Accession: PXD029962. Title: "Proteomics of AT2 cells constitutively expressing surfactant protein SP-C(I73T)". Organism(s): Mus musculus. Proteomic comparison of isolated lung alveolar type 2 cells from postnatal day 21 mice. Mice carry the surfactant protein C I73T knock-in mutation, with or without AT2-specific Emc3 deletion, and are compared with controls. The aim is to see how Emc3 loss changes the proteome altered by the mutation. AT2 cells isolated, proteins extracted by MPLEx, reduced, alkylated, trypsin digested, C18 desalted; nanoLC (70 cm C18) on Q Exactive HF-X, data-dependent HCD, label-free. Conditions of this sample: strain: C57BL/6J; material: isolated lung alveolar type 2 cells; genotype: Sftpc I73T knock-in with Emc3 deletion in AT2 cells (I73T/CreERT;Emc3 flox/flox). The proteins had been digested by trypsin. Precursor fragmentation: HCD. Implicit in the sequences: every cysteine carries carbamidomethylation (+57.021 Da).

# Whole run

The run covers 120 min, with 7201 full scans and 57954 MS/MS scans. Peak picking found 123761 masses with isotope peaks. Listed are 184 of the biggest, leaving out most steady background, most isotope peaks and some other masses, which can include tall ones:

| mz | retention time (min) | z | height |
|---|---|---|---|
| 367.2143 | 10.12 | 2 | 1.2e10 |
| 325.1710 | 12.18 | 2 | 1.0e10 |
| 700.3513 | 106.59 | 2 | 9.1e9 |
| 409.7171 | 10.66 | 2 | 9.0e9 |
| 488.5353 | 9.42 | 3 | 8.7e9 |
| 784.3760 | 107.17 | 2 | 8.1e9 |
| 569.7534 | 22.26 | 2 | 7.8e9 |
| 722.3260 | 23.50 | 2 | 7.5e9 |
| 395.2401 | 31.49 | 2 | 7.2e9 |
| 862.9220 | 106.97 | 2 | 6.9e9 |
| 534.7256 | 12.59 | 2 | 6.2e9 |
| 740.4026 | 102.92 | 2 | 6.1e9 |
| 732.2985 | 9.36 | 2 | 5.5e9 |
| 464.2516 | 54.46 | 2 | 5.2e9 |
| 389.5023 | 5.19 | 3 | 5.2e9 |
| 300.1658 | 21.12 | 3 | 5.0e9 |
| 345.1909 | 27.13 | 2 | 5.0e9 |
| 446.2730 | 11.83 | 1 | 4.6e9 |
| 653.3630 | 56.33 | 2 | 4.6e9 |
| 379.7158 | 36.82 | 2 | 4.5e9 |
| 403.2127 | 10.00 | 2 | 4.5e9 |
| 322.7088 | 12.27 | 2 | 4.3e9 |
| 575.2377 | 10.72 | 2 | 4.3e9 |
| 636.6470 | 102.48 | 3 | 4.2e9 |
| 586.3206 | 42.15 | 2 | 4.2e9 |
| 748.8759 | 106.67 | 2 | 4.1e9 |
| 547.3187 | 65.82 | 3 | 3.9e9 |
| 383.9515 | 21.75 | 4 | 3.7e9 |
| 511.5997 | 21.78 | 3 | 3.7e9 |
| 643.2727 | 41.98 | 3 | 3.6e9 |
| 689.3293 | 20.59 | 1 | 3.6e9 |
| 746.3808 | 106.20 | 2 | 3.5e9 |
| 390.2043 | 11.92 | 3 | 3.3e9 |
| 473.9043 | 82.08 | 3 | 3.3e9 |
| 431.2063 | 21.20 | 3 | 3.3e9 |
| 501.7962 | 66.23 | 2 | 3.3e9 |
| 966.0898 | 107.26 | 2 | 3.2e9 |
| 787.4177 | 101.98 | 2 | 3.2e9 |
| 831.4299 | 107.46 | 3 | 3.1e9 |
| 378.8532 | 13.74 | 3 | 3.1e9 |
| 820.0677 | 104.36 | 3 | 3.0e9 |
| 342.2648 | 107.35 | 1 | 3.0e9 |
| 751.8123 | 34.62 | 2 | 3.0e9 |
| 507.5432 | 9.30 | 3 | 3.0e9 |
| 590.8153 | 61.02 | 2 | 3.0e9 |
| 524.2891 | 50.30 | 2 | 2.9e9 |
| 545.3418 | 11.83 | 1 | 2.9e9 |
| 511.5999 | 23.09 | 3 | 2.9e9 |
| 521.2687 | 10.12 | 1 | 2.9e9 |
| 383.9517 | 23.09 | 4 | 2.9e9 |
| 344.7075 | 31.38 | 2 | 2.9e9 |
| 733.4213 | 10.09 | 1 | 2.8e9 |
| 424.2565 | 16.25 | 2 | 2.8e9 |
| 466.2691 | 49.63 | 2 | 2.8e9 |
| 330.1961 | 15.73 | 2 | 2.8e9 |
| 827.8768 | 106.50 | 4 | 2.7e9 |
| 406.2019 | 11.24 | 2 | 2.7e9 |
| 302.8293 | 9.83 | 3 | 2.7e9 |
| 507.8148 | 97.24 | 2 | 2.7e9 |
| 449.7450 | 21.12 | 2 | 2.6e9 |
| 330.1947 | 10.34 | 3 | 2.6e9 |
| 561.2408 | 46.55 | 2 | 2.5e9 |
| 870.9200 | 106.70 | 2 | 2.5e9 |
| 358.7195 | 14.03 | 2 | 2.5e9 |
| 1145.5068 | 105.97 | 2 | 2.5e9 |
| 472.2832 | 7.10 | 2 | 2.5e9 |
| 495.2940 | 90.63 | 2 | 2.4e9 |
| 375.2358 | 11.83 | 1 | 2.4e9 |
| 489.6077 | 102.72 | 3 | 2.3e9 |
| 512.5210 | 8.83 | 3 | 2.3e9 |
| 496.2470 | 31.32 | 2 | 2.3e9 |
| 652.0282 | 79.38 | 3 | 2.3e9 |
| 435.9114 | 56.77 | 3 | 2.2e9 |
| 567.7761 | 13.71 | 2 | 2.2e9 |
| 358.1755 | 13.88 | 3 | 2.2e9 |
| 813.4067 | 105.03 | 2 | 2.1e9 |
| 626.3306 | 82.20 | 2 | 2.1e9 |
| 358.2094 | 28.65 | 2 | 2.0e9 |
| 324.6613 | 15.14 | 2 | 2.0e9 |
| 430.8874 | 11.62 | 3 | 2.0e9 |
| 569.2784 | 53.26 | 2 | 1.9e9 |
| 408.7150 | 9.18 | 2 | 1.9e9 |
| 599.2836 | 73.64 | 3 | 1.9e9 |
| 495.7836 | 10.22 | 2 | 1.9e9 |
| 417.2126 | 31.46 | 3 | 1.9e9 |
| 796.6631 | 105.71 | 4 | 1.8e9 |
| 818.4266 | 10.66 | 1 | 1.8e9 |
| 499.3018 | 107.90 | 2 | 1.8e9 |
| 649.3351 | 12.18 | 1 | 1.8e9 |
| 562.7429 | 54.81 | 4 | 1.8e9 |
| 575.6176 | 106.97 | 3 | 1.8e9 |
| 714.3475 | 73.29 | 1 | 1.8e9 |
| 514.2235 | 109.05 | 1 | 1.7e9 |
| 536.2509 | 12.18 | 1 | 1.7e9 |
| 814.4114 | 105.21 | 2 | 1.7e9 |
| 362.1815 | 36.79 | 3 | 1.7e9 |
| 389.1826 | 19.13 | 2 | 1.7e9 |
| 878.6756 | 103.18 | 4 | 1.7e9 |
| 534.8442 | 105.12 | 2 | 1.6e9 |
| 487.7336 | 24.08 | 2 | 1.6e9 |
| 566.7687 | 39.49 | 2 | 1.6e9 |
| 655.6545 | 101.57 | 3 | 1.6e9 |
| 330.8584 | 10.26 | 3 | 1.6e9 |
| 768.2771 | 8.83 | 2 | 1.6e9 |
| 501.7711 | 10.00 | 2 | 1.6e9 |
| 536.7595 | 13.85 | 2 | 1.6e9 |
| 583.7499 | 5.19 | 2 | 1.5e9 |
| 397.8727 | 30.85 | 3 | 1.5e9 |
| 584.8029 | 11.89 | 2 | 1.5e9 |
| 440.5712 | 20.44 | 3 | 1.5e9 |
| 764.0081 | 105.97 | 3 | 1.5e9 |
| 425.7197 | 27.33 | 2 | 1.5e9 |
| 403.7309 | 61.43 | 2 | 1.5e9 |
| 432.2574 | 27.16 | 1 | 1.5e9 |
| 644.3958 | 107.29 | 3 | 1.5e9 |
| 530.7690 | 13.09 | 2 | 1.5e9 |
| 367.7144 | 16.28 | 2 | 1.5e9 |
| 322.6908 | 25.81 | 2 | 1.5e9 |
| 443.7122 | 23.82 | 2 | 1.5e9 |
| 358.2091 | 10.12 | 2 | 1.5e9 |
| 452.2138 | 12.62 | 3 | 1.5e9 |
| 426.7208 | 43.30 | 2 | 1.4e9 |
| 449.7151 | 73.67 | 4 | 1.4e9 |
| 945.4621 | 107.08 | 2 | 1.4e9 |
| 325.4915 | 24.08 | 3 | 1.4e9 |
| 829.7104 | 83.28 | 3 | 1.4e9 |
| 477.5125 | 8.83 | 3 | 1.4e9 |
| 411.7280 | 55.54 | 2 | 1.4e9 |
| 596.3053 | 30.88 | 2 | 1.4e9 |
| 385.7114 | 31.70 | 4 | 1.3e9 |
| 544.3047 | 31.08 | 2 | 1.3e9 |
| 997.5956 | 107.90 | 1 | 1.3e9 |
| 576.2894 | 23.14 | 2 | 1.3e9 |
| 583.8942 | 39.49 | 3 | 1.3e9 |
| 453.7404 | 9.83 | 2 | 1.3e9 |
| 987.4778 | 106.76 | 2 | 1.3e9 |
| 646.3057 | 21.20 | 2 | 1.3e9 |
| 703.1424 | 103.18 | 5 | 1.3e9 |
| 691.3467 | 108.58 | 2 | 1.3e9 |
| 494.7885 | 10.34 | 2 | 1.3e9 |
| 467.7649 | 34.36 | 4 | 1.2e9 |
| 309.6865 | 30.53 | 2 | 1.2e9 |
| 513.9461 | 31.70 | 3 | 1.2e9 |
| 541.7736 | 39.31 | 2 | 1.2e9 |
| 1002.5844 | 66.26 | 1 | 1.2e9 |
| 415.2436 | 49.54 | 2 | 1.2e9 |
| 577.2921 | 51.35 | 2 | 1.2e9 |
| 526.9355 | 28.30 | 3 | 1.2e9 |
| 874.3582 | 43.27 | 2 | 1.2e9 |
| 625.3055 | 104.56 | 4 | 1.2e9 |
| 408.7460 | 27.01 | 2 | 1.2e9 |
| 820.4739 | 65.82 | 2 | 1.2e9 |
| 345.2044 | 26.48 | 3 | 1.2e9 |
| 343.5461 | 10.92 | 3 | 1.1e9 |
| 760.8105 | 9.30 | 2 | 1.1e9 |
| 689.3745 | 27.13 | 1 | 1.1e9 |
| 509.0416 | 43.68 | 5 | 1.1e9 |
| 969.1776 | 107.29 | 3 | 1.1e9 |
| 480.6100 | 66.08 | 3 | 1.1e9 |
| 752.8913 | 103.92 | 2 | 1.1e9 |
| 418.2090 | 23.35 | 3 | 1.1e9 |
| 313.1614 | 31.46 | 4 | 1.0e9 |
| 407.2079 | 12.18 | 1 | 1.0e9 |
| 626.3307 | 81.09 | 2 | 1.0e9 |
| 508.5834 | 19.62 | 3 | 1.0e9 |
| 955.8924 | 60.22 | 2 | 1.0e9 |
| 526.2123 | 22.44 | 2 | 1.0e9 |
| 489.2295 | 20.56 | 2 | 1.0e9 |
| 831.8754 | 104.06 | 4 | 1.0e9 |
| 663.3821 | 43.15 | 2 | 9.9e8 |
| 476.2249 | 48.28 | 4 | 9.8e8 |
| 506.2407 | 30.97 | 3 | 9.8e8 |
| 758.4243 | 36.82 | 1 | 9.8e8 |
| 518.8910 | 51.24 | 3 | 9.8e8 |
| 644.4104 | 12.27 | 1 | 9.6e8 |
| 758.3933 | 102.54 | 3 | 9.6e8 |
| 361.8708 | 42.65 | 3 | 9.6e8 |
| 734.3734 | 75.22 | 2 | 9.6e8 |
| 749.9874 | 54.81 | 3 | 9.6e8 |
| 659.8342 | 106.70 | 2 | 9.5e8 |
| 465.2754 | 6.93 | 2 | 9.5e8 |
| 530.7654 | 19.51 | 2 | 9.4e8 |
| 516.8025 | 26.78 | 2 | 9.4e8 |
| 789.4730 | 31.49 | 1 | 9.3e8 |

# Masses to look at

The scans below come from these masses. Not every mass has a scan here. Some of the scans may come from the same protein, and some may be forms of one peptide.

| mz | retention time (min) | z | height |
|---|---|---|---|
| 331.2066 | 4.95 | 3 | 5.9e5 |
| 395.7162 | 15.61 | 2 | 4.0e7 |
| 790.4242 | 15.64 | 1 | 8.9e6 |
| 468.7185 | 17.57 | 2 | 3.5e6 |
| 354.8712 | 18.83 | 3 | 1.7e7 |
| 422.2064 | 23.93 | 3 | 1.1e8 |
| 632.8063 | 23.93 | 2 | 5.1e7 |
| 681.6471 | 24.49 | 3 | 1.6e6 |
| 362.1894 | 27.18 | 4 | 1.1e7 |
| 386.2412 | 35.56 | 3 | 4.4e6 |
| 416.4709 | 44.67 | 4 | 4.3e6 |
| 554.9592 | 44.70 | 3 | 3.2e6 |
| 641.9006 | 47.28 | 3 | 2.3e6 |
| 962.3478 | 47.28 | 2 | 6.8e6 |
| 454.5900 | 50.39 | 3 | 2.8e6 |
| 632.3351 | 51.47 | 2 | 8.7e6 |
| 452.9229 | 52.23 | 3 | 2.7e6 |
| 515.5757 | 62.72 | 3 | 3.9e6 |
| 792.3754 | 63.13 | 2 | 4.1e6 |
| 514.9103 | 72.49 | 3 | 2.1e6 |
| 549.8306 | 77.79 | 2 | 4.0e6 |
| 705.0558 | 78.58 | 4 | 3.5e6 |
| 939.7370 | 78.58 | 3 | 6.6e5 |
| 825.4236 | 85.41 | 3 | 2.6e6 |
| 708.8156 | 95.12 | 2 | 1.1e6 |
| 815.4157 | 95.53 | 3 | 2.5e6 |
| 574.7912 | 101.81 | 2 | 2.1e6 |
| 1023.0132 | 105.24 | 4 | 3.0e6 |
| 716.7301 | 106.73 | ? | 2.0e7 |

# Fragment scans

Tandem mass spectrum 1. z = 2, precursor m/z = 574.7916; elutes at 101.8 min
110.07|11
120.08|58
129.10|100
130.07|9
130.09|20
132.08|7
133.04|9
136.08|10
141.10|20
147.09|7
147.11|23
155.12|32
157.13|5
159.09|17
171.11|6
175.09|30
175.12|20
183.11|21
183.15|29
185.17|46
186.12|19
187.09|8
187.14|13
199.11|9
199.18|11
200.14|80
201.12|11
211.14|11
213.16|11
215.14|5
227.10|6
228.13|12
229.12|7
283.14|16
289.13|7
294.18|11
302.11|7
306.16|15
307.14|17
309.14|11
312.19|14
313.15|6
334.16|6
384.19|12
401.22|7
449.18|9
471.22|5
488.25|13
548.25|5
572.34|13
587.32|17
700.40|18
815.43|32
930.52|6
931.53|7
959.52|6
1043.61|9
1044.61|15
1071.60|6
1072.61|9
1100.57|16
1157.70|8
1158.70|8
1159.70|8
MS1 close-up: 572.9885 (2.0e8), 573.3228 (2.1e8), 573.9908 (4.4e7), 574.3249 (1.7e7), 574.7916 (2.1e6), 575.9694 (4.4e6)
Potential peptides:
1. FWDLVSPER [0.99]
From: Phosphoinositide 3-kinase regulatory subunit 4 (Pik3r4, Q8VD65)
Peak labels:
- y1, 175.12
- y3, 401.22
- y4, 488.25
- y5, 587.32
- y6, 700.40
- y7, 815.43
- b2, 334.16
- b3, 449.18
- y3-NH3, 384.19
- y4-NH3, 471.22
- a2, 306.16
- Imm-F, 120.08
- Imm-W, 159.09

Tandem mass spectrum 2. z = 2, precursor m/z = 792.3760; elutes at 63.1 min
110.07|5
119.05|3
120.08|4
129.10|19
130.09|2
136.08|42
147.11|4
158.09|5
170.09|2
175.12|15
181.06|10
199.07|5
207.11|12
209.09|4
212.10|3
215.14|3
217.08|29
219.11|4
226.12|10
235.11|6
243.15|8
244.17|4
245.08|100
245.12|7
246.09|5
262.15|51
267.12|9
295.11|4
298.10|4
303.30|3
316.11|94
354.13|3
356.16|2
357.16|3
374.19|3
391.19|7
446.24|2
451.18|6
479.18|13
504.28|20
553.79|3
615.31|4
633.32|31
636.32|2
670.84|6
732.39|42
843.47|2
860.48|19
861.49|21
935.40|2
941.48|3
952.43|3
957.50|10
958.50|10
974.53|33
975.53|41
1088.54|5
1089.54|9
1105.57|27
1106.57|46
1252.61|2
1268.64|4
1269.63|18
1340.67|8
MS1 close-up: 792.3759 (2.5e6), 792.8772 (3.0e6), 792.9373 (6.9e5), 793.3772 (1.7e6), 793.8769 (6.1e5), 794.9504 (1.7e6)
Potential peptides:
1. DEAYMNKVELESR [0.99]
From: Keratin, type II cytoskeletal 8 (Krt8, P11679) (or a close relative)
Peak labels:
- y1, 175.12
- y2, 262.15
- y3, 391.19
- y4, 504.28
- y5, 633.32
- y6, 732.39
- y7, 860.48
- y8, 974.53
- y9, 1105.57
- y10, 1268.64
- b2, 245.08
- b3, 316.11
- b4, 479.18
- y1-NH3, 158.09
- y2-NH3, 245.12
- y5-H2O, 615.31
- y7-NH3, 843.47
- y8-NH3, 957.50
- y9-NH3, 1088.54
- b3-H2O, 298.10
- a2, 217.08
- a4, 451.18
- internal AY-CO, 207.11
- internal AY, 235.11
- internal NK, 243.15
- internal MN, 246.09
- internal YM-CO, 267.12
- internal YM, 295.11
- internal MNK, 374.19
- Imm-Y, 136.08
- y7 isotope, 861.49
- y8-NH3 isotope, 958.50

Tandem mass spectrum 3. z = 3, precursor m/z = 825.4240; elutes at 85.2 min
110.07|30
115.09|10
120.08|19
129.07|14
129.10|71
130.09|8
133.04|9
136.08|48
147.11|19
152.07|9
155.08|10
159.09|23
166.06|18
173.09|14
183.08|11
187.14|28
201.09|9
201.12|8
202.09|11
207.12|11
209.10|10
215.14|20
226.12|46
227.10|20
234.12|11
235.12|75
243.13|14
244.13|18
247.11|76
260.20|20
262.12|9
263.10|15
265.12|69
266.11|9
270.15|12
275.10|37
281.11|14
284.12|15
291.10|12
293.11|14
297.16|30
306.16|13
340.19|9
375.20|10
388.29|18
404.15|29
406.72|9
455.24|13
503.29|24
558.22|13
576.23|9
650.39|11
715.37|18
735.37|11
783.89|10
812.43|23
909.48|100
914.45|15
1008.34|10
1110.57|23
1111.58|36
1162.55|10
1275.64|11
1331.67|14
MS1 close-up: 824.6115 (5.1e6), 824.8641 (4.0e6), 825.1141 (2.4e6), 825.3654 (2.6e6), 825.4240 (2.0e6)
Potential peptides:
1. AAQTQQVDLQPQAWPPPDTQVR [0.55]
From: KN motif and ankyrin repeat domain-containing protein 2 (Kank2, Q8BX02), if the peptide is right
Peak labels:
- y4, 503.29
- y6, 715.37
- y7, 812.43
- y7++, 406.72
- y8, 909.48
- y8++, 455.24
- y19+++, 735.37
- a2, 115.09
- Imm-W, 159.09

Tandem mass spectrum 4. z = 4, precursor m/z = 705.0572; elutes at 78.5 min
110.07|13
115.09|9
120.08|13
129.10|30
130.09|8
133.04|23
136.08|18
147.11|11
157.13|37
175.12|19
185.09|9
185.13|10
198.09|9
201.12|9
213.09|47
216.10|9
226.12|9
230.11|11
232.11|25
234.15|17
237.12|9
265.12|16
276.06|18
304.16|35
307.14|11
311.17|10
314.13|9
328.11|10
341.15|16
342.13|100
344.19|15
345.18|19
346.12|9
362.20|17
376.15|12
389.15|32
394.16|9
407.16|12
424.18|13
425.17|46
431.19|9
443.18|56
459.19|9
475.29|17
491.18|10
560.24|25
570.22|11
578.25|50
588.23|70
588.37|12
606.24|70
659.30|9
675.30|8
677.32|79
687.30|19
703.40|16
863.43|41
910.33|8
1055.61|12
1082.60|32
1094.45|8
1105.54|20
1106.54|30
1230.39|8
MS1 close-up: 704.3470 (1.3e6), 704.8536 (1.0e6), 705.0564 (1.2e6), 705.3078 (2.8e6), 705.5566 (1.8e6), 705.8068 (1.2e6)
Potential peptides:
1. AICCSDHLHCCPQDTVCDLIQSK [0.90]
From: Progranulin (Grn, P28798)
Peak labels:
- y1, 147.11
- y2, 234.15
- y3, 362.20
- y4, 475.29
- y5, 588.37
- y6, 703.40
- y7, 863.43
- b2, 185.13
- b9, 1094.45
- y1-H2O, 129.10
- y1-NH3, 130.09
- y3-H2O, 344.19
- y3-NH3, 345.18
- a2, 157.13
- Imm-H, 110.07
- Imm-C(cam), 133.04

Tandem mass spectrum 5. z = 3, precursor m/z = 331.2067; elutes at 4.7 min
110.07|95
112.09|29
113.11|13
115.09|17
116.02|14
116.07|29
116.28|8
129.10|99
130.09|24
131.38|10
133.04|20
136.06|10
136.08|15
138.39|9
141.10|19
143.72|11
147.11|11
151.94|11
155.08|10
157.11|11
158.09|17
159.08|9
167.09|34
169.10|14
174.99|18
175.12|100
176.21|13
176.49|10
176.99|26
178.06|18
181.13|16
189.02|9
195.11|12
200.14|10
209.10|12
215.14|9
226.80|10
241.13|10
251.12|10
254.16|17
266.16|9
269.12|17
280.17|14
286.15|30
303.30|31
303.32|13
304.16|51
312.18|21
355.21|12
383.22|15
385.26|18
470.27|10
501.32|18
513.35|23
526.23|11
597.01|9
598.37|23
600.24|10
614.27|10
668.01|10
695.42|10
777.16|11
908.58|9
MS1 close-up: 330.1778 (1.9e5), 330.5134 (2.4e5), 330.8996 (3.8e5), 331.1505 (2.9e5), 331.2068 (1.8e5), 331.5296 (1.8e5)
Potential peptides:
1. KAPPPTRPK [0.90]
From: Ras association (RalGDS/AF-6) and pleckstrin homology domains 1 (Raph1, F2Z3U3)
Peak labels:
- y1, 147.11
- y4, 501.32
- y5, 598.37
- y6, 695.42
- b2, 200.14
- y1-H2O, 129.10
- y1-NH3, 130.09
- b3-NH3, 280.17
- Imm-R-NH3, 112.09

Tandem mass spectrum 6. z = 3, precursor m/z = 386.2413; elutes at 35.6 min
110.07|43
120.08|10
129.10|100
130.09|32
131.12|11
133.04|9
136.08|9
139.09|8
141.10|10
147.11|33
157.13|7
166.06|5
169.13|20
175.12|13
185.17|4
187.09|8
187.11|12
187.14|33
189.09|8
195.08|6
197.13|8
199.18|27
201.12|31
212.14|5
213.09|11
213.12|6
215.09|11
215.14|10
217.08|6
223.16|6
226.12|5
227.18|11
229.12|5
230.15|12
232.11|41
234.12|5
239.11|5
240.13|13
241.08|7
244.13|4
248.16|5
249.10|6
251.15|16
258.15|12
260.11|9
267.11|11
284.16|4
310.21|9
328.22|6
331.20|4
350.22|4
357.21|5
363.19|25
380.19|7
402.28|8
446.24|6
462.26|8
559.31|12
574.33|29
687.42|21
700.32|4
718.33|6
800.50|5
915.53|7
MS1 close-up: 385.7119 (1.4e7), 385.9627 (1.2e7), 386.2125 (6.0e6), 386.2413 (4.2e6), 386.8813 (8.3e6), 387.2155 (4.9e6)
Potential peptides:
1. IKDILGDRVK [0.99]
From: Amine oxidase [flavin-containing] B (Maob, Q8BW75)
Peak labels:
- y1, 147.11
- y3, 402.28
- y5, 574.33
- y6, 687.42
- y7, 800.50
- y8, 915.53
- b3, 357.21
- y1-H2O, 129.10
- y1-NH3, 130.09

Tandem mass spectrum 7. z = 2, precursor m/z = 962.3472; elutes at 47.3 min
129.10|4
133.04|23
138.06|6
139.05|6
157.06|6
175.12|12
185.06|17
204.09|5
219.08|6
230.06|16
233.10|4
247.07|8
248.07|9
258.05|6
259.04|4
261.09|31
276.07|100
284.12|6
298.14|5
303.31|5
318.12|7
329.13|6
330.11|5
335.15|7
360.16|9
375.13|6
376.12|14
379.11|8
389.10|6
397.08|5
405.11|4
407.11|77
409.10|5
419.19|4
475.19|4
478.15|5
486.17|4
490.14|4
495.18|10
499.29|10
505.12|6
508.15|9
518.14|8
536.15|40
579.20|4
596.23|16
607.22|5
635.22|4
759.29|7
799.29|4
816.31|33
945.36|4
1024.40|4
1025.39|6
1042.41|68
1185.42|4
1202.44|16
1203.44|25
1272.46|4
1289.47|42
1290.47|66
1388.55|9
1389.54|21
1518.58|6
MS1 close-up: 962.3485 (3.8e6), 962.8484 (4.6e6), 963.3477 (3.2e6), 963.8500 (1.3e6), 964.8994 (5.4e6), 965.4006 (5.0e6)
Potential peptides:
1. CDMEVSCPEGYTCCR [0.99]
From: Progranulin (Grn, P28798)
Peak labels:
- y1, 175.12
- y2, 335.15
- y3, 495.18
- y4, 596.23
- y5, 759.29
- y6, 816.31
- y7, 945.36
- y8, 1042.41
- y9, 1202.44
- y10, 1289.47
- y11, 1388.55
- b2, 276.07
- b3, 407.11
- b4, 536.15
- b5, 635.22
- y2-NH3, 318.12
- y3-NH3, 478.15
- y4-NH3, 579.20
- y6-NH3, 799.29
- y8-H2O, 1024.40
- y8-NH3, 1025.39
- y9-NH3, 1185.42
- y10-NH3, 1272.46
- b2-H2O, 258.05
- b3-H2O, 389.10
- b4-H2O, 518.14
- a1, 133.04
- a2, 248.07
- a3, 379.11
- a4, 508.15
- a5, 607.22
- internal DM-CO, 219.08
- internal ME-CO, 233.10
- internal DM, 247.07
- internal ME, 261.09
- internal PEG, 284.12
- internal MEV, 360.16
- internal DME, 376.12
- internal DMEV, 475.19
- y10 isotope, 1290.47

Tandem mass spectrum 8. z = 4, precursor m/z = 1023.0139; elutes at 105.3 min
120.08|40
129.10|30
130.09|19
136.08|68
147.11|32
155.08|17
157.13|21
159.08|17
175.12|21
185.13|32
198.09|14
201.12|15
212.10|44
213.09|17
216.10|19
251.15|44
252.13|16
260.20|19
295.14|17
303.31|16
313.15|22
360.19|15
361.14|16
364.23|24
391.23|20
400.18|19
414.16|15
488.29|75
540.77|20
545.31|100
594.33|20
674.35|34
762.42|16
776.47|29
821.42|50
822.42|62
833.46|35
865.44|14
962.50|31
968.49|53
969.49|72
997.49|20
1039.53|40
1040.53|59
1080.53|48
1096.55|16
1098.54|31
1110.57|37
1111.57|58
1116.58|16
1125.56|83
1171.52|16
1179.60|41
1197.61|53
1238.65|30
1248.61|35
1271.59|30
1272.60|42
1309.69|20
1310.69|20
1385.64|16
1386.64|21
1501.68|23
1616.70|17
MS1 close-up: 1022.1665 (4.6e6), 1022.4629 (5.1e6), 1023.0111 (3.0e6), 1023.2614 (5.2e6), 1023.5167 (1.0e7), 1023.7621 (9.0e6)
Potential peptides:
1. IHITETSTNTVPNTSPTAASASADLNGQAIYEACQTILK [0.90]
From: Xanthine dehydrogenase/oxidase (Xdh, Q00519)
Peak labels:
- y1, 147.11
- y2, 260.20
- y6, 762.42
- y7, 833.46
- y8, 962.50
- y9, 1125.56
- y10, 1238.65
- y11, 1309.69
- b2, 251.15
- b3, 364.23
- b5, 594.33
- b9, 997.49
- b10, 1098.54
- b11, 1197.61
- y1-H2O, 129.10
- y1-NH3, 130.09
- b8-H2O, 865.44
- b10-H2O, 1080.53
- b10-H2O++, 540.77
- b11-H2O, 1179.60
- internal PNT-H2O, 295.14
- internal PNT, 313.15
- internal PNTS, 400.18
- Imm-Y, 136.08
- y11 isotope, 1310.69

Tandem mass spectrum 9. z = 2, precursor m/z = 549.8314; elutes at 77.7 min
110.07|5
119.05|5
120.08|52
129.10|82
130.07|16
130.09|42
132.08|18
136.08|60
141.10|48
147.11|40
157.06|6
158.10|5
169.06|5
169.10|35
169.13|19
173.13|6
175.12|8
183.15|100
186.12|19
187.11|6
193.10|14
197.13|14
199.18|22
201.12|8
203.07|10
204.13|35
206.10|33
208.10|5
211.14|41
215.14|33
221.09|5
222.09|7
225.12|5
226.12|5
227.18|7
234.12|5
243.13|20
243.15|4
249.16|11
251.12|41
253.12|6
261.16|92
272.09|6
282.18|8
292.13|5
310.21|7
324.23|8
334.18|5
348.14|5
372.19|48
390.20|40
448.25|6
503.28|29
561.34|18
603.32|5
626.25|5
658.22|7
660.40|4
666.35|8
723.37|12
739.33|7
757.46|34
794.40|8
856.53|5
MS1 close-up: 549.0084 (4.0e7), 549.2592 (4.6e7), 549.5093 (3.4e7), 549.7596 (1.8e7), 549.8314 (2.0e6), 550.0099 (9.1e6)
Potential peptides:
1. EIVPVLVSSR [0.90]
From: Acetyl-CoA acetyltransferase, cytosolic (Acat2, Q8CAY6)
Peak labels:
- y1, 175.12
- y4, 448.25
- y5, 561.34
- y6, 660.40
- y7, 757.46
- y8, 856.53
- b2, 243.13
- b2-H2O, 225.12
- a2, 215.14

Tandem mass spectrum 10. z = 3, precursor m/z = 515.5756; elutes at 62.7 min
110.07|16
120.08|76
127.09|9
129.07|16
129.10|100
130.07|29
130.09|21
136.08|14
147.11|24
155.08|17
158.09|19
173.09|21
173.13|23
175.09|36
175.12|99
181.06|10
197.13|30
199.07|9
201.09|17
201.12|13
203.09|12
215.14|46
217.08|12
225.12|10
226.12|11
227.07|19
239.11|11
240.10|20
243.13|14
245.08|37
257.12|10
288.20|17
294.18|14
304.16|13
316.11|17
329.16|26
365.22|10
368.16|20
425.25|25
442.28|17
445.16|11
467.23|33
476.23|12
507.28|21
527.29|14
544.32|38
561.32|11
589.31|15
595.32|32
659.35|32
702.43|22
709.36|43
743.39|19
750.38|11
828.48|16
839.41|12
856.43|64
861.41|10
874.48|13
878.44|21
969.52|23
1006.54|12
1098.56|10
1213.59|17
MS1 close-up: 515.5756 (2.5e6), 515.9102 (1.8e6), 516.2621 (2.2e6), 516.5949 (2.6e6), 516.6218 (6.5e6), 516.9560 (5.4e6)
Potential peptides:
1. MAEDELFNKYER [0.99]
From: Nuclear pore complex protein Nup107 (Nup107, Q8BH74)
Peak labels:
- y1, 175.12
- y2, 304.16
- y3, 467.23
- y4, 595.32
- y5, 709.36
- y6, 856.43
- y7, 969.52
- y8, 1098.56
- y9, 1213.59
- b2, 203.09
- y1-NH3, 158.09
- y6-NH3, 839.41
- a2, 175.09
- internal AED, 316.11
- internal AEDE, 445.16
- Imm-F, 120.08
- Imm-Y, 136.08
Likely co-fragmented peptide: RGDFIPGLR (2+, m/z 515.80): y2 288.20, b3 329.16, y4 442.28, b4 476.23, b5 589.31, y6 702.43, b7 743.39, y8 874.48

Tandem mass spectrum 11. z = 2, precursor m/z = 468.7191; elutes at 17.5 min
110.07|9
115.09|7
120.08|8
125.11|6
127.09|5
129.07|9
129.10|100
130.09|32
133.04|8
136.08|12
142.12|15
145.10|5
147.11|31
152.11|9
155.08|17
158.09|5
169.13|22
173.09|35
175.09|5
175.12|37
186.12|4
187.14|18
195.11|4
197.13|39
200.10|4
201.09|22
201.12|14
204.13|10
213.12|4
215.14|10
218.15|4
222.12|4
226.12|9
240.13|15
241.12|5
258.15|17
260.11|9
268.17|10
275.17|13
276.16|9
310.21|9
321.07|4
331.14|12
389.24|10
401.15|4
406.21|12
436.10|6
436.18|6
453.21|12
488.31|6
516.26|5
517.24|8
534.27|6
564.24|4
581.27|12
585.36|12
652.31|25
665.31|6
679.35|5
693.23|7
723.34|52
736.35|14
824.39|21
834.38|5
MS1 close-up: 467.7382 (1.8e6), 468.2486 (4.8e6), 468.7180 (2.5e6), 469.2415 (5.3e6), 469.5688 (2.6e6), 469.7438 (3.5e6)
Potential peptides:
1. AEAMQMAGK [0.99]
From: Dihydroxyacetone phosphate acyltransferase (Gnpat, P98192)
Peak labels:
- y1, 147.11
- y2, 204.13
- y3, 275.17
- y4, 406.21
- y5, 534.27
- y6, 665.31
- y7, 736.35
- b2, 201.09
- y1-H2O, 129.10
- y1-NH3, 130.09
- y2-H2O, 186.12
- y3-NH3, 258.15
- y5-NH3, 517.24
- a2, 173.09
- internal MAG, 260.11
- internal AMQ, 331.14

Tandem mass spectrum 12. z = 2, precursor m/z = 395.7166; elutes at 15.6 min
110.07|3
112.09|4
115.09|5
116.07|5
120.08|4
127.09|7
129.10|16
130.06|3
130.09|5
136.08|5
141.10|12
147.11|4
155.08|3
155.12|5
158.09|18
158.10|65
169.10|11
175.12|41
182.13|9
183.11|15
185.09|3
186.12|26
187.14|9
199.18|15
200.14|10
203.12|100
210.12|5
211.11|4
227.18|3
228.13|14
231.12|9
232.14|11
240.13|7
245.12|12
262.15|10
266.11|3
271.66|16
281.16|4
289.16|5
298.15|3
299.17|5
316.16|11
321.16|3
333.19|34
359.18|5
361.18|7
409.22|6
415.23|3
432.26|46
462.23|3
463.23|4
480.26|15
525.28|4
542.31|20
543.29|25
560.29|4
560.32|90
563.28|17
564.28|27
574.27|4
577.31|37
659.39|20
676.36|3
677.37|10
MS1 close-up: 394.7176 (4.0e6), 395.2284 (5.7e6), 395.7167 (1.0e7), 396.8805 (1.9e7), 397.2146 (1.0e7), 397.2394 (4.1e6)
Potential peptides:
1. MVQVASR [0.99]
From: Xanthine dehydrogenase/oxidase (Xdh, Q00519)
Peak labels:
- y1, 175.12
- y2, 262.15
- y3, 333.19
- y4, 432.26
- y5, 560.32
- y6, 659.39
- b2, 231.12
- b3, 359.18
- y1-NH3, 158.09
- y2-NH3, 245.12
- y3-NH3, 316.16
- y4-NH3, 415.23
- y5-H2O, 542.31
- y5-NH3, 543.29
- y5-H2O++, 271.66
- a2, 203.12
- internal VQ-CO, 200.14
- internal VQ, 228.13
- internal QVA, 299.17
- Imm-R-NH3, 112.09

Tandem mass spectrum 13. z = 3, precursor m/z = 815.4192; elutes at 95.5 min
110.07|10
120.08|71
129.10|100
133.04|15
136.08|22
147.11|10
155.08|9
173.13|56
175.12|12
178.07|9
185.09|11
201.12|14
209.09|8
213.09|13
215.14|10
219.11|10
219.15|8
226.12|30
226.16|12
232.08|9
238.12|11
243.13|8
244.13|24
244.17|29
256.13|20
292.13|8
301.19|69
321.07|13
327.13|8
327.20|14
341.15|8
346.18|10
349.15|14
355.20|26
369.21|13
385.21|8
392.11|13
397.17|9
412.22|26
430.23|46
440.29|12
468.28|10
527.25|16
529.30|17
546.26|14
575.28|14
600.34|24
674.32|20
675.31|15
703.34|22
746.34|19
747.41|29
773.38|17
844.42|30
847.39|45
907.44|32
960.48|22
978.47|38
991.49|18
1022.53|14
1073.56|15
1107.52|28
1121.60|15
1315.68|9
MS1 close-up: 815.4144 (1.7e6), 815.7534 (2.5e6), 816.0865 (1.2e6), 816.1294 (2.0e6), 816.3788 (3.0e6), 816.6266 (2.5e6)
Potential peptides:
1. QTEAENNTLKLELITAEAEGNR [0.90]
From: Testis specific 10 (Tsga10, A0A668KLF4)
Peak labels:
- y1, 175.12
- y3, 346.18
- y4++, 238.12
- y5, 546.26
- y6, 675.31
- y7, 746.34
- y8, 847.39
- y9, 960.48
- y10, 1073.56
- y12, 1315.68
- b2-NH3, 213.09
- b3-H2O, 341.15

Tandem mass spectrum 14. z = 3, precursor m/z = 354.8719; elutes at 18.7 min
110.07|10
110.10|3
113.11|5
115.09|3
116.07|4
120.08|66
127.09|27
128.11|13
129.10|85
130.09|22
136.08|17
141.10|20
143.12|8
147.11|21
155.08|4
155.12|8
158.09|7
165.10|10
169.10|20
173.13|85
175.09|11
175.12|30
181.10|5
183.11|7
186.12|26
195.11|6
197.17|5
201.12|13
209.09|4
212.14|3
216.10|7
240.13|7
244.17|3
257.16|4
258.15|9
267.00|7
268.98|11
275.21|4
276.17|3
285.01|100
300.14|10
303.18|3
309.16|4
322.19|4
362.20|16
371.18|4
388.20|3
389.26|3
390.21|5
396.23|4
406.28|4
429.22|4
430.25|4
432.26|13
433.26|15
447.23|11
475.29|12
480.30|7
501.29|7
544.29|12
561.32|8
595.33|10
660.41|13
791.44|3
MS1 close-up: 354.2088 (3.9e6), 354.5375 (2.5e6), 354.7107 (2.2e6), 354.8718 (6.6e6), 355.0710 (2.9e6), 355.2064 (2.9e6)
Potential peptides:
1. SLAGVSLM[Oxidation]LR [0.85]
2. SLKADIM[Oxidation]LR [0.05]
More than one peptide fits the precursor and some of the fragments.
From: Bromodomain PHD finger transcription factor (Bptf, A2A654)
Peak labels (top candidate):
- y1, 175.12
- y7, 791.44
- y7++, 396.23
- b2, 201.12
- y1-NH3, 158.09
- b2-H2O, 183.11
- a2, 173.13
- a3, 244.17

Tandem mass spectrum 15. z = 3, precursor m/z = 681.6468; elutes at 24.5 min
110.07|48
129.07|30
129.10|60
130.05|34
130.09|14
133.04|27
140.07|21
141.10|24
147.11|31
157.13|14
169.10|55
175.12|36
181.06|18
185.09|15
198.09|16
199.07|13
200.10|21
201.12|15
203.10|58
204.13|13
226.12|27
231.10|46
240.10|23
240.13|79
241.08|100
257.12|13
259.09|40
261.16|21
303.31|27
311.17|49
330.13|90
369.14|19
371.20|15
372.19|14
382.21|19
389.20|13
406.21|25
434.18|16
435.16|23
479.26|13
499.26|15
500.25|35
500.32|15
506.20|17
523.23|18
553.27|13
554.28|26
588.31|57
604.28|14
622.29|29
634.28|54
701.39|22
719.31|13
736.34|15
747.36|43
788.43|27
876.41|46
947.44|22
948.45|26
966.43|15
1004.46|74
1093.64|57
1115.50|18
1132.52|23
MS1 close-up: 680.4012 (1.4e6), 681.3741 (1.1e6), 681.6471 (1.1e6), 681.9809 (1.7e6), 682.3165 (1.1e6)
Potential peptides:
1. QAHDAVNTEECSLAQQNK [0.99]
From: DmX-like protein 1 (Dmxl1, Q6PNC0)
Peak labels:
- y1, 147.11
- y2, 261.16
- y5, 588.31
- y6, 701.39
- y7, 788.43
- y8, 948.45
- b2, 200.10
- b5, 523.23
- b6, 622.29
- b7, 736.34
- b9, 966.43
- y1-H2O, 129.10
- y1-NH3, 130.09
- y3-H2O, 371.20
- y3-NH3, 372.19
- y4-H2O, 499.26
- y4-NH3, 500.25
- b4-H2O, 434.18
- b4-NH3, 435.16
- b5-NH3, 506.20
- b6-H2O, 604.28
- b7-NH3, 719.31
- Imm-H, 110.07
- Imm-C(cam), 133.04

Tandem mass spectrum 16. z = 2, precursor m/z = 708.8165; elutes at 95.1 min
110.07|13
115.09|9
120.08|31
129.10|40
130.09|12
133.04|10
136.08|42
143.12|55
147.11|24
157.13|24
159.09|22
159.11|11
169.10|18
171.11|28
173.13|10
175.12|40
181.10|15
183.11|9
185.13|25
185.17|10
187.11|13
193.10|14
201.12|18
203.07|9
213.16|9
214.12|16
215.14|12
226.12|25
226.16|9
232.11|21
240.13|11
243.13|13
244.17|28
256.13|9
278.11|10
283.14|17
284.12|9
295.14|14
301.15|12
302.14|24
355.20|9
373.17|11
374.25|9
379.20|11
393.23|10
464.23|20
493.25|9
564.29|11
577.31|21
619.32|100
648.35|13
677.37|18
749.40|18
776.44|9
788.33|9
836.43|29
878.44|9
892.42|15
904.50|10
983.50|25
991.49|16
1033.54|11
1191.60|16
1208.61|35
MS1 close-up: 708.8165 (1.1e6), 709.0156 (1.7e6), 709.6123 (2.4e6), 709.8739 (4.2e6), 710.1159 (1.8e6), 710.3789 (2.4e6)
Potential peptides:
1. LAEEWDYMTMK [0.55]
From: Amine oxidase [flavin-containing] B (Maob, Q8BW75), if the peptide is right
Peak labels:
- y1, 147.11
- y3, 379.20
- y6, 788.33
- b2, 185.13
- y1-H2O, 129.10
- y1-NH3, 130.09
- a2, 157.13
- Imm-Y, 136.08
- Imm-W, 159.09

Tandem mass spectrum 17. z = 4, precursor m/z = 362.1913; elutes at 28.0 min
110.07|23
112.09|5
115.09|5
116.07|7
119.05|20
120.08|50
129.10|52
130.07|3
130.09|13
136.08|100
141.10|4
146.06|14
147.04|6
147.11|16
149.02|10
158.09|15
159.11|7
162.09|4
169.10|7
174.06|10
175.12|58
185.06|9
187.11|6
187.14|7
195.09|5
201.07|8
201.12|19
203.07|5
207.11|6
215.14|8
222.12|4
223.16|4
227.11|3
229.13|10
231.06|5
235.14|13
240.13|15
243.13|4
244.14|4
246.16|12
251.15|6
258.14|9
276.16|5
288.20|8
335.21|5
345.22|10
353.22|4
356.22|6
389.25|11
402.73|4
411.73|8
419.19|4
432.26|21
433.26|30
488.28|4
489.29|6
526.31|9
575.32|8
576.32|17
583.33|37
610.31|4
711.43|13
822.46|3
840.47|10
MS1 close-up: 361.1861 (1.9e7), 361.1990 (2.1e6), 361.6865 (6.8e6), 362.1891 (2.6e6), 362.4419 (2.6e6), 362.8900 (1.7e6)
Potential peptides:
1. YVDDIEKGHTLR [0.99]
From: KN motif and ankyrin repeat domain-containing protein 2 (Kank2, Q8BX02)
Peak labels:
- y1, 175.12
- y2, 288.20
- y3, 389.25
- y4, 526.31
- y5, 583.33
- y6, 711.43
- y6++, 356.22
- y7, 840.47
- y1-NH3, 158.09
- y7-H2O, 822.46
- y7-H2O++, 411.73
- a2, 235.14
- Imm-H, 110.07
- Imm-R-NH3, 112.09
- Imm-Y, 136.08

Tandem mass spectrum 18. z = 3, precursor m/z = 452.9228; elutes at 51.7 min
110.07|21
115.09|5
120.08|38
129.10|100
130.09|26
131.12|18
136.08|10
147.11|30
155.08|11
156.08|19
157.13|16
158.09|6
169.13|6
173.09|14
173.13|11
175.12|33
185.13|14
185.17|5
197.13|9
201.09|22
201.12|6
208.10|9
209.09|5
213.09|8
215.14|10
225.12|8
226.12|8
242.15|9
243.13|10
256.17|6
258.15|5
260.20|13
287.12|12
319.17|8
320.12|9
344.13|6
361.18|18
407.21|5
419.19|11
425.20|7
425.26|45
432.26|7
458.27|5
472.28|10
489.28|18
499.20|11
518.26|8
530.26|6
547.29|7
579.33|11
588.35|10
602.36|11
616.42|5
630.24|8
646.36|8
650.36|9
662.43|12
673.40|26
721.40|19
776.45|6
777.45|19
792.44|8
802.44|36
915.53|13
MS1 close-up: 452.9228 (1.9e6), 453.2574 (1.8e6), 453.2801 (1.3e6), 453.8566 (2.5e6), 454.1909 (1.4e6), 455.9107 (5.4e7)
Potential peptides:
1. LQAEIEALKGQ[Deamidated]R [0.98]
From: Keratin, type II cytoskeletal 8 (Krt8, P11679) (or a close relative)
Peak labels:
- y1, 175.12
- y3, 361.18
- y4, 489.28
- y5, 602.36
- y6, 673.40
- y7, 802.44
- y8, 915.53
- y8++, 458.27
- b2, 242.15
- y1-NH3, 158.09
- b2-NH3, 225.12
- b4-NH3, 425.20

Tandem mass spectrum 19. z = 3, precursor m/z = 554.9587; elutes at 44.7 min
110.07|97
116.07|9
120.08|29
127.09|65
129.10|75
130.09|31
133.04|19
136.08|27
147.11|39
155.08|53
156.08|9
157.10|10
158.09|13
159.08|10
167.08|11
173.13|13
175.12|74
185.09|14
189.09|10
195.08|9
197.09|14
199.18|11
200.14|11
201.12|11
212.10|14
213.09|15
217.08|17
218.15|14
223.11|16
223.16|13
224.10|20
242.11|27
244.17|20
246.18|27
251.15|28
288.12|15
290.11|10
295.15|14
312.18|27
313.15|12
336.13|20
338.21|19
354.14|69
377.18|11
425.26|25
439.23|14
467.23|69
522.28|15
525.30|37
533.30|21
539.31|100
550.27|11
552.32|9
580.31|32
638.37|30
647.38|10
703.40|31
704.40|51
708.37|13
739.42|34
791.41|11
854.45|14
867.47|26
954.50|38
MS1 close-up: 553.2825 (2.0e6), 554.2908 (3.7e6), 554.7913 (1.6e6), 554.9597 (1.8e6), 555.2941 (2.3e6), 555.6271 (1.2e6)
Potential peptides:
1. SEHLIQTDTVNLHR [0.99]
From: Ras-related protein Rab-9A (Rab9a, Q9R0M6)
Peak labels:
- y1, 175.12
- y2, 312.18
- y3, 425.26
- y4, 539.31
- y5, 638.37
- y6, 739.42
- y7, 854.45
- b2, 217.08
- b3, 354.14
- b4, 467.23
- b5, 580.31
- b6, 708.37
- y1-NH3, 158.09
- y2-NH3, 295.15
- y4-NH3, 522.28
- b3-H2O, 336.13
- b7-H2O, 791.41
- a2, 189.09
- a4, 439.23
- a5, 552.32
- internal TV-CO, 173.13
- internal TV, 201.12
- internal HL-CO, 223.16
- internal HL, 251.15
- Imm-H, 110.07

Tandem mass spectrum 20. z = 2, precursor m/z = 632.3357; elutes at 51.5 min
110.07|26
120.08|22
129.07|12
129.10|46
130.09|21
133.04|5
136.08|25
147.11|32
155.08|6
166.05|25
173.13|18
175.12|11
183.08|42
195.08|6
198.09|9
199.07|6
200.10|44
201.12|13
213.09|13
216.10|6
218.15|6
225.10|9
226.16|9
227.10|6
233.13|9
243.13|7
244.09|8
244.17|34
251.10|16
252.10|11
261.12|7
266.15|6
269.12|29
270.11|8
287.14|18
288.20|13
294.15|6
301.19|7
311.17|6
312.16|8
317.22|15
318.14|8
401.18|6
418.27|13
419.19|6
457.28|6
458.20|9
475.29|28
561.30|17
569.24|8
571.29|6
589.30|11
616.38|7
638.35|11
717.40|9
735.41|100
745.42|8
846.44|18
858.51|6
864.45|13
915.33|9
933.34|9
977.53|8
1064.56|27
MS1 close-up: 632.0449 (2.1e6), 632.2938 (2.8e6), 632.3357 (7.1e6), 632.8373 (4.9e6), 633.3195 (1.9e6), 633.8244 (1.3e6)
Potential peptides:
1. AQSLEPYGTGLK [0.99]
From: KN motif and ankyrin repeat domain-containing protein 2 (Kank2, Q8BX02)
Peak labels:
- y1, 147.11
- y3, 317.22
- y4, 418.27
- y5, 475.29
- y6, 638.35
- y7, 735.41
- y8, 864.45
- y9, 977.53
- y10, 1064.56
- b2, 200.10
- b3, 287.14
- y1-H2O, 129.10
- y1-NH3, 130.09
- y5-H2O, 457.28
- y7-H2O, 717.40
- y8-H2O, 846.44
- b2-NH3, 183.08
- b3-H2O, 269.12
- b3-NH3, 270.11
- internal SL-CO, 173.13
- internal QS-H2O, 198.09
- internal SL, 201.12
- internal QS, 216.10
- internal EP, 227.10
- internal PY-CO, 233.13
- internal LE, 243.13
- internal PY, 261.12
- internal PYG, 318.14
- internal PYGT, 419.19
- internal PYGTGL, 589.30
- Imm-Y, 136.08

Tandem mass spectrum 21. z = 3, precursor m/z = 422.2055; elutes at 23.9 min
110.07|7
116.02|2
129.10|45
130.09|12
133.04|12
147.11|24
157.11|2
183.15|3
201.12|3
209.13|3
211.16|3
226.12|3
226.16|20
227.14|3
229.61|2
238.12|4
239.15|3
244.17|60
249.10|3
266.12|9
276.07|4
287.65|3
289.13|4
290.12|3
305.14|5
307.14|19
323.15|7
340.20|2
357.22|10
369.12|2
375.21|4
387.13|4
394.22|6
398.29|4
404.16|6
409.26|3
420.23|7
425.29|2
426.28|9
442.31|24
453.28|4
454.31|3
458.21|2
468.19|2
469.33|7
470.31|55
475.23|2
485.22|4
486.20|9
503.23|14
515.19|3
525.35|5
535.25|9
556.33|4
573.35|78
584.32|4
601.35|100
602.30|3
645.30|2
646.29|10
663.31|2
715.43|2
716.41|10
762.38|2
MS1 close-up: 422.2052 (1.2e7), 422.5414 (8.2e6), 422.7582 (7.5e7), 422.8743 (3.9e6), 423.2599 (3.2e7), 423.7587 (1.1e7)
Potential peptides:
1. CDKVVQDLCK [0.99]
From: Electron transfer flavoprotein subunit alpha, mitochondrial (Etfa, Q99LC5)
Peak labels:
- y1, 147.11
- y2, 307.14
- y3, 420.23
- y4, 535.25
- y5, 663.31
- y6, 762.38
- b2, 276.07
- b3, 404.16
- b4, 503.23
- b5, 602.30
- y1-H2O, 129.10
- y1-NH3, 130.09
- y2-H2O, 289.13
- y2-NH3, 290.12
- y5-H2O, 645.30
- y5-NH3, 646.29
- b3-NH3, 387.13
- b4-H2O, 485.22
- b4-NH3, 486.20
- a1, 133.04
- a4, 475.23
Likely co-fragmented peptide: RVTIMPK (2+, m/z 422.76): y2 244.17, b3 357.22, y3 375.21, b4 470.31, b5 601.35

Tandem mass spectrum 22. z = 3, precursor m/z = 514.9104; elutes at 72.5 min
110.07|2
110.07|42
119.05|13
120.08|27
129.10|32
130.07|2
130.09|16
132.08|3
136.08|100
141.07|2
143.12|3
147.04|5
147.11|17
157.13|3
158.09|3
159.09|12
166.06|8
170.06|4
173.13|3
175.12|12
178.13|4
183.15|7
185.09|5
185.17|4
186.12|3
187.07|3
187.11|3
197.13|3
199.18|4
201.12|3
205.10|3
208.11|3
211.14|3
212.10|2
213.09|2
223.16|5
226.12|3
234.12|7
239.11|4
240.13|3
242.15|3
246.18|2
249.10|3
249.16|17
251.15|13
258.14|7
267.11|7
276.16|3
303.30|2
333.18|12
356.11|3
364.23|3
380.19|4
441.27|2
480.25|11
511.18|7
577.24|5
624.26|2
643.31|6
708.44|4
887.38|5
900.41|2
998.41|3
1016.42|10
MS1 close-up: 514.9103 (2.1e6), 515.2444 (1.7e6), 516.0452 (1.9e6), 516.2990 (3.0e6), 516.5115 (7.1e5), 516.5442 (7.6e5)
Potential peptides:
1. YLLHEEDYFGEK [0.99]
From: Dihydroxyacetone phosphate acyltransferase (Gnpat, P98192)
Peak labels:
- y1, 147.11
- y2, 276.16
- y3, 333.18
- y4, 480.25
- y5, 643.31
- y7, 887.38
- y8, 1016.42
- y9++, 577.24
- b7, 900.41
- y1-H2O, 129.10
- y1-NH3, 130.09
- y2-H2O, 258.14
- y8-H2O, 998.41
- a2, 249.16
- internal GE, 187.07
- internal FG, 205.10
- internal LH-CO, 223.16
- internal HE-CO, 239.11
- internal HE-H2O, 249.10
- internal LH, 251.15
- internal HE, 267.11
- internal LLH, 364.23
- internal LHE, 380.19
- internal HEED, 511.18
- Imm-H, 110.07
- Imm-F, 120.08
- Imm-Y, 136.08

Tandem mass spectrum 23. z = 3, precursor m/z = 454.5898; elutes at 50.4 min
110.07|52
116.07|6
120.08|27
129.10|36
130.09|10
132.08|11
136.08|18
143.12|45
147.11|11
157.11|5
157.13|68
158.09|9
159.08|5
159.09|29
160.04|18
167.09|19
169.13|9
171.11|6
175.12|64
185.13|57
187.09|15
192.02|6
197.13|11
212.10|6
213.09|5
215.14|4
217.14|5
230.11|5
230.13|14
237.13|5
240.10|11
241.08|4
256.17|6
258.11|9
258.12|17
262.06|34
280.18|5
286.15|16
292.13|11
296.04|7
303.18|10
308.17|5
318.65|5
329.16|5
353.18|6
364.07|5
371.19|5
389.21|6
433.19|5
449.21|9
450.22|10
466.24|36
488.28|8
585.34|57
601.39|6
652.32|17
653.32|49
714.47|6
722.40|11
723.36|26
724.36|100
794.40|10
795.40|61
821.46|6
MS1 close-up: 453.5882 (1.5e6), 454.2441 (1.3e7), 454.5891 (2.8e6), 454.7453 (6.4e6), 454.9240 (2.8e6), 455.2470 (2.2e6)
Potential peptides:
1. AVQELVHPVVDR [0.99]
From: CCR4-NOT transcription complex subunit 1 (Cnot1, Q6ZQ08)
Peak labels:
- y1, 175.12
- y3, 389.21
- y4, 488.28
- y5, 585.34
- y6, 722.40
- y7, 821.46
- b2, 171.11
- y1-H2O, 157.11
- y1-NH3, 158.09
- a2, 143.12
- internal QEL-H2O, 353.18
- internal QEL, 371.19
- Imm-H, 110.07
Likely co-fragmented peptide: LAAWYQR (2+, m/z 454.24): b2 185.13, b3 256.17, y2 303.18, y3 466.24, y4 652.32, y5 723.36, y6 794.40

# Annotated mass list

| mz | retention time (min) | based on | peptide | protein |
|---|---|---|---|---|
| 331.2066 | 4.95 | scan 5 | KAPPPTRPK | Raph1 |
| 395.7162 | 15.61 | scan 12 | MVQVASR | Xdh |
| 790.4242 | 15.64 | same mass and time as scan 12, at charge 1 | MVQVASR | Xdh |
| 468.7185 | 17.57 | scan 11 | AEAMQMAGK | Gnpat |
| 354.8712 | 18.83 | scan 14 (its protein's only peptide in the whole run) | SLAGVSLM[Oxidation]LR | Bptf (rests on one peptide) |
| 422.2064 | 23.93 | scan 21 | CDKVVQDLCK | Etfa |
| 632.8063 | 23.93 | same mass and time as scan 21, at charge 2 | CDKVVQDLCK | Etfa |
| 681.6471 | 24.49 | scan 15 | QAHDAVNTEECSLAQQNK | Dmxl1 |
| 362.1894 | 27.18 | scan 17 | YVDDIEKGHTLR | Kank2 |
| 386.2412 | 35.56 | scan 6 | IKDILGDRVK | Maob |
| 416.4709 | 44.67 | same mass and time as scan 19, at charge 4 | SEHLIQTDTVNLHR | Rab9a |
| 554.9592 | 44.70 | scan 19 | SEHLIQTDTVNLHR | Rab9a |
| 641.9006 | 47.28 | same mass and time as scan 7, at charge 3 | CDMEVSCPEGYTCCR | Grn |
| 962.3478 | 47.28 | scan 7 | CDMEVSCPEGYTCCR | Grn |
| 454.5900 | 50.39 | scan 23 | AVQELVHPVVDR | Cnot1 |
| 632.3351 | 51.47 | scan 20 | AQSLEPYGTGLK | Kank2 |
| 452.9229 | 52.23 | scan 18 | LQAEIEALKGQ[Deamidated]R | Krt8 (or a close relative) |
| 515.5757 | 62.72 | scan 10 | MAEDELFNKYER | Nup107 |
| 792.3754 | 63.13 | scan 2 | DEAYMNKVELESR | Krt8 (or a close relative) |
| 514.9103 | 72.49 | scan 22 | YLLHEEDYFGEK | Gnpat |
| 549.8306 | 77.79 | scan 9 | EIVPVLVSSR | Acat2 |
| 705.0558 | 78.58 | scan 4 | AICCSDHLHCCPQDTVCDLIQSK | Grn |
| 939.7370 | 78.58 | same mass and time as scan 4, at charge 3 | AICCSDHLHCCPQDTVCDLIQSK | Grn |
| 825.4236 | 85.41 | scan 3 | AAQTQQVDLQPQAWPPPDTQVR (uncertain) | Kank2, if the peptide is right |
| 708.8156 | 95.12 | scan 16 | LAEEWDYMTMK (uncertain) | Maob, if the peptide is right |
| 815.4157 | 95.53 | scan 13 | QTEAENNTLKLELITAEAEGNR | Tsga10 |
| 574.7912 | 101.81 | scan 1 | FWDLVSPER | Pik3r4 |
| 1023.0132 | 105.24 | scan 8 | IHITETSTNTVPNTSPTAASASADLNGQAIYEACQTILK | Xdh |
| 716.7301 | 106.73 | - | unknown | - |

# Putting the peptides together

- Scans 2 and 18: 2 peptides of Keratin, type II cytoskeletal 8 (Krt8, P11679). These scans cover residues 207-219 and 323-334 of its 490 residues.
- Scans 4 and 7: 2 peptides of Progranulin (Grn, P28798). These scans cover residues 236-258 and 282-296 of its 589 residues.
- Scans 8 and 12: 2 peptides of Xanthine dehydrogenase/oxidase (Xdh, Q00519). These scans cover residues 1049-1055 and 1064-1102 of its 1335 residues.
- Scans 11 and 22: 2 peptides of Dihydroxyacetone phosphate acyltransferase (Gnpat, P98192). These scans cover residues 545-553 and 585-596 of its 678 residues.
- Scans 17 and 20: 2 peptides of KN motif and ankyrin repeat domain-containing protein 2 (Kank2, Q8BX02). These scans cover residues 49-60 and 356-367 of its 843 residues. Scan 3 may belong here too.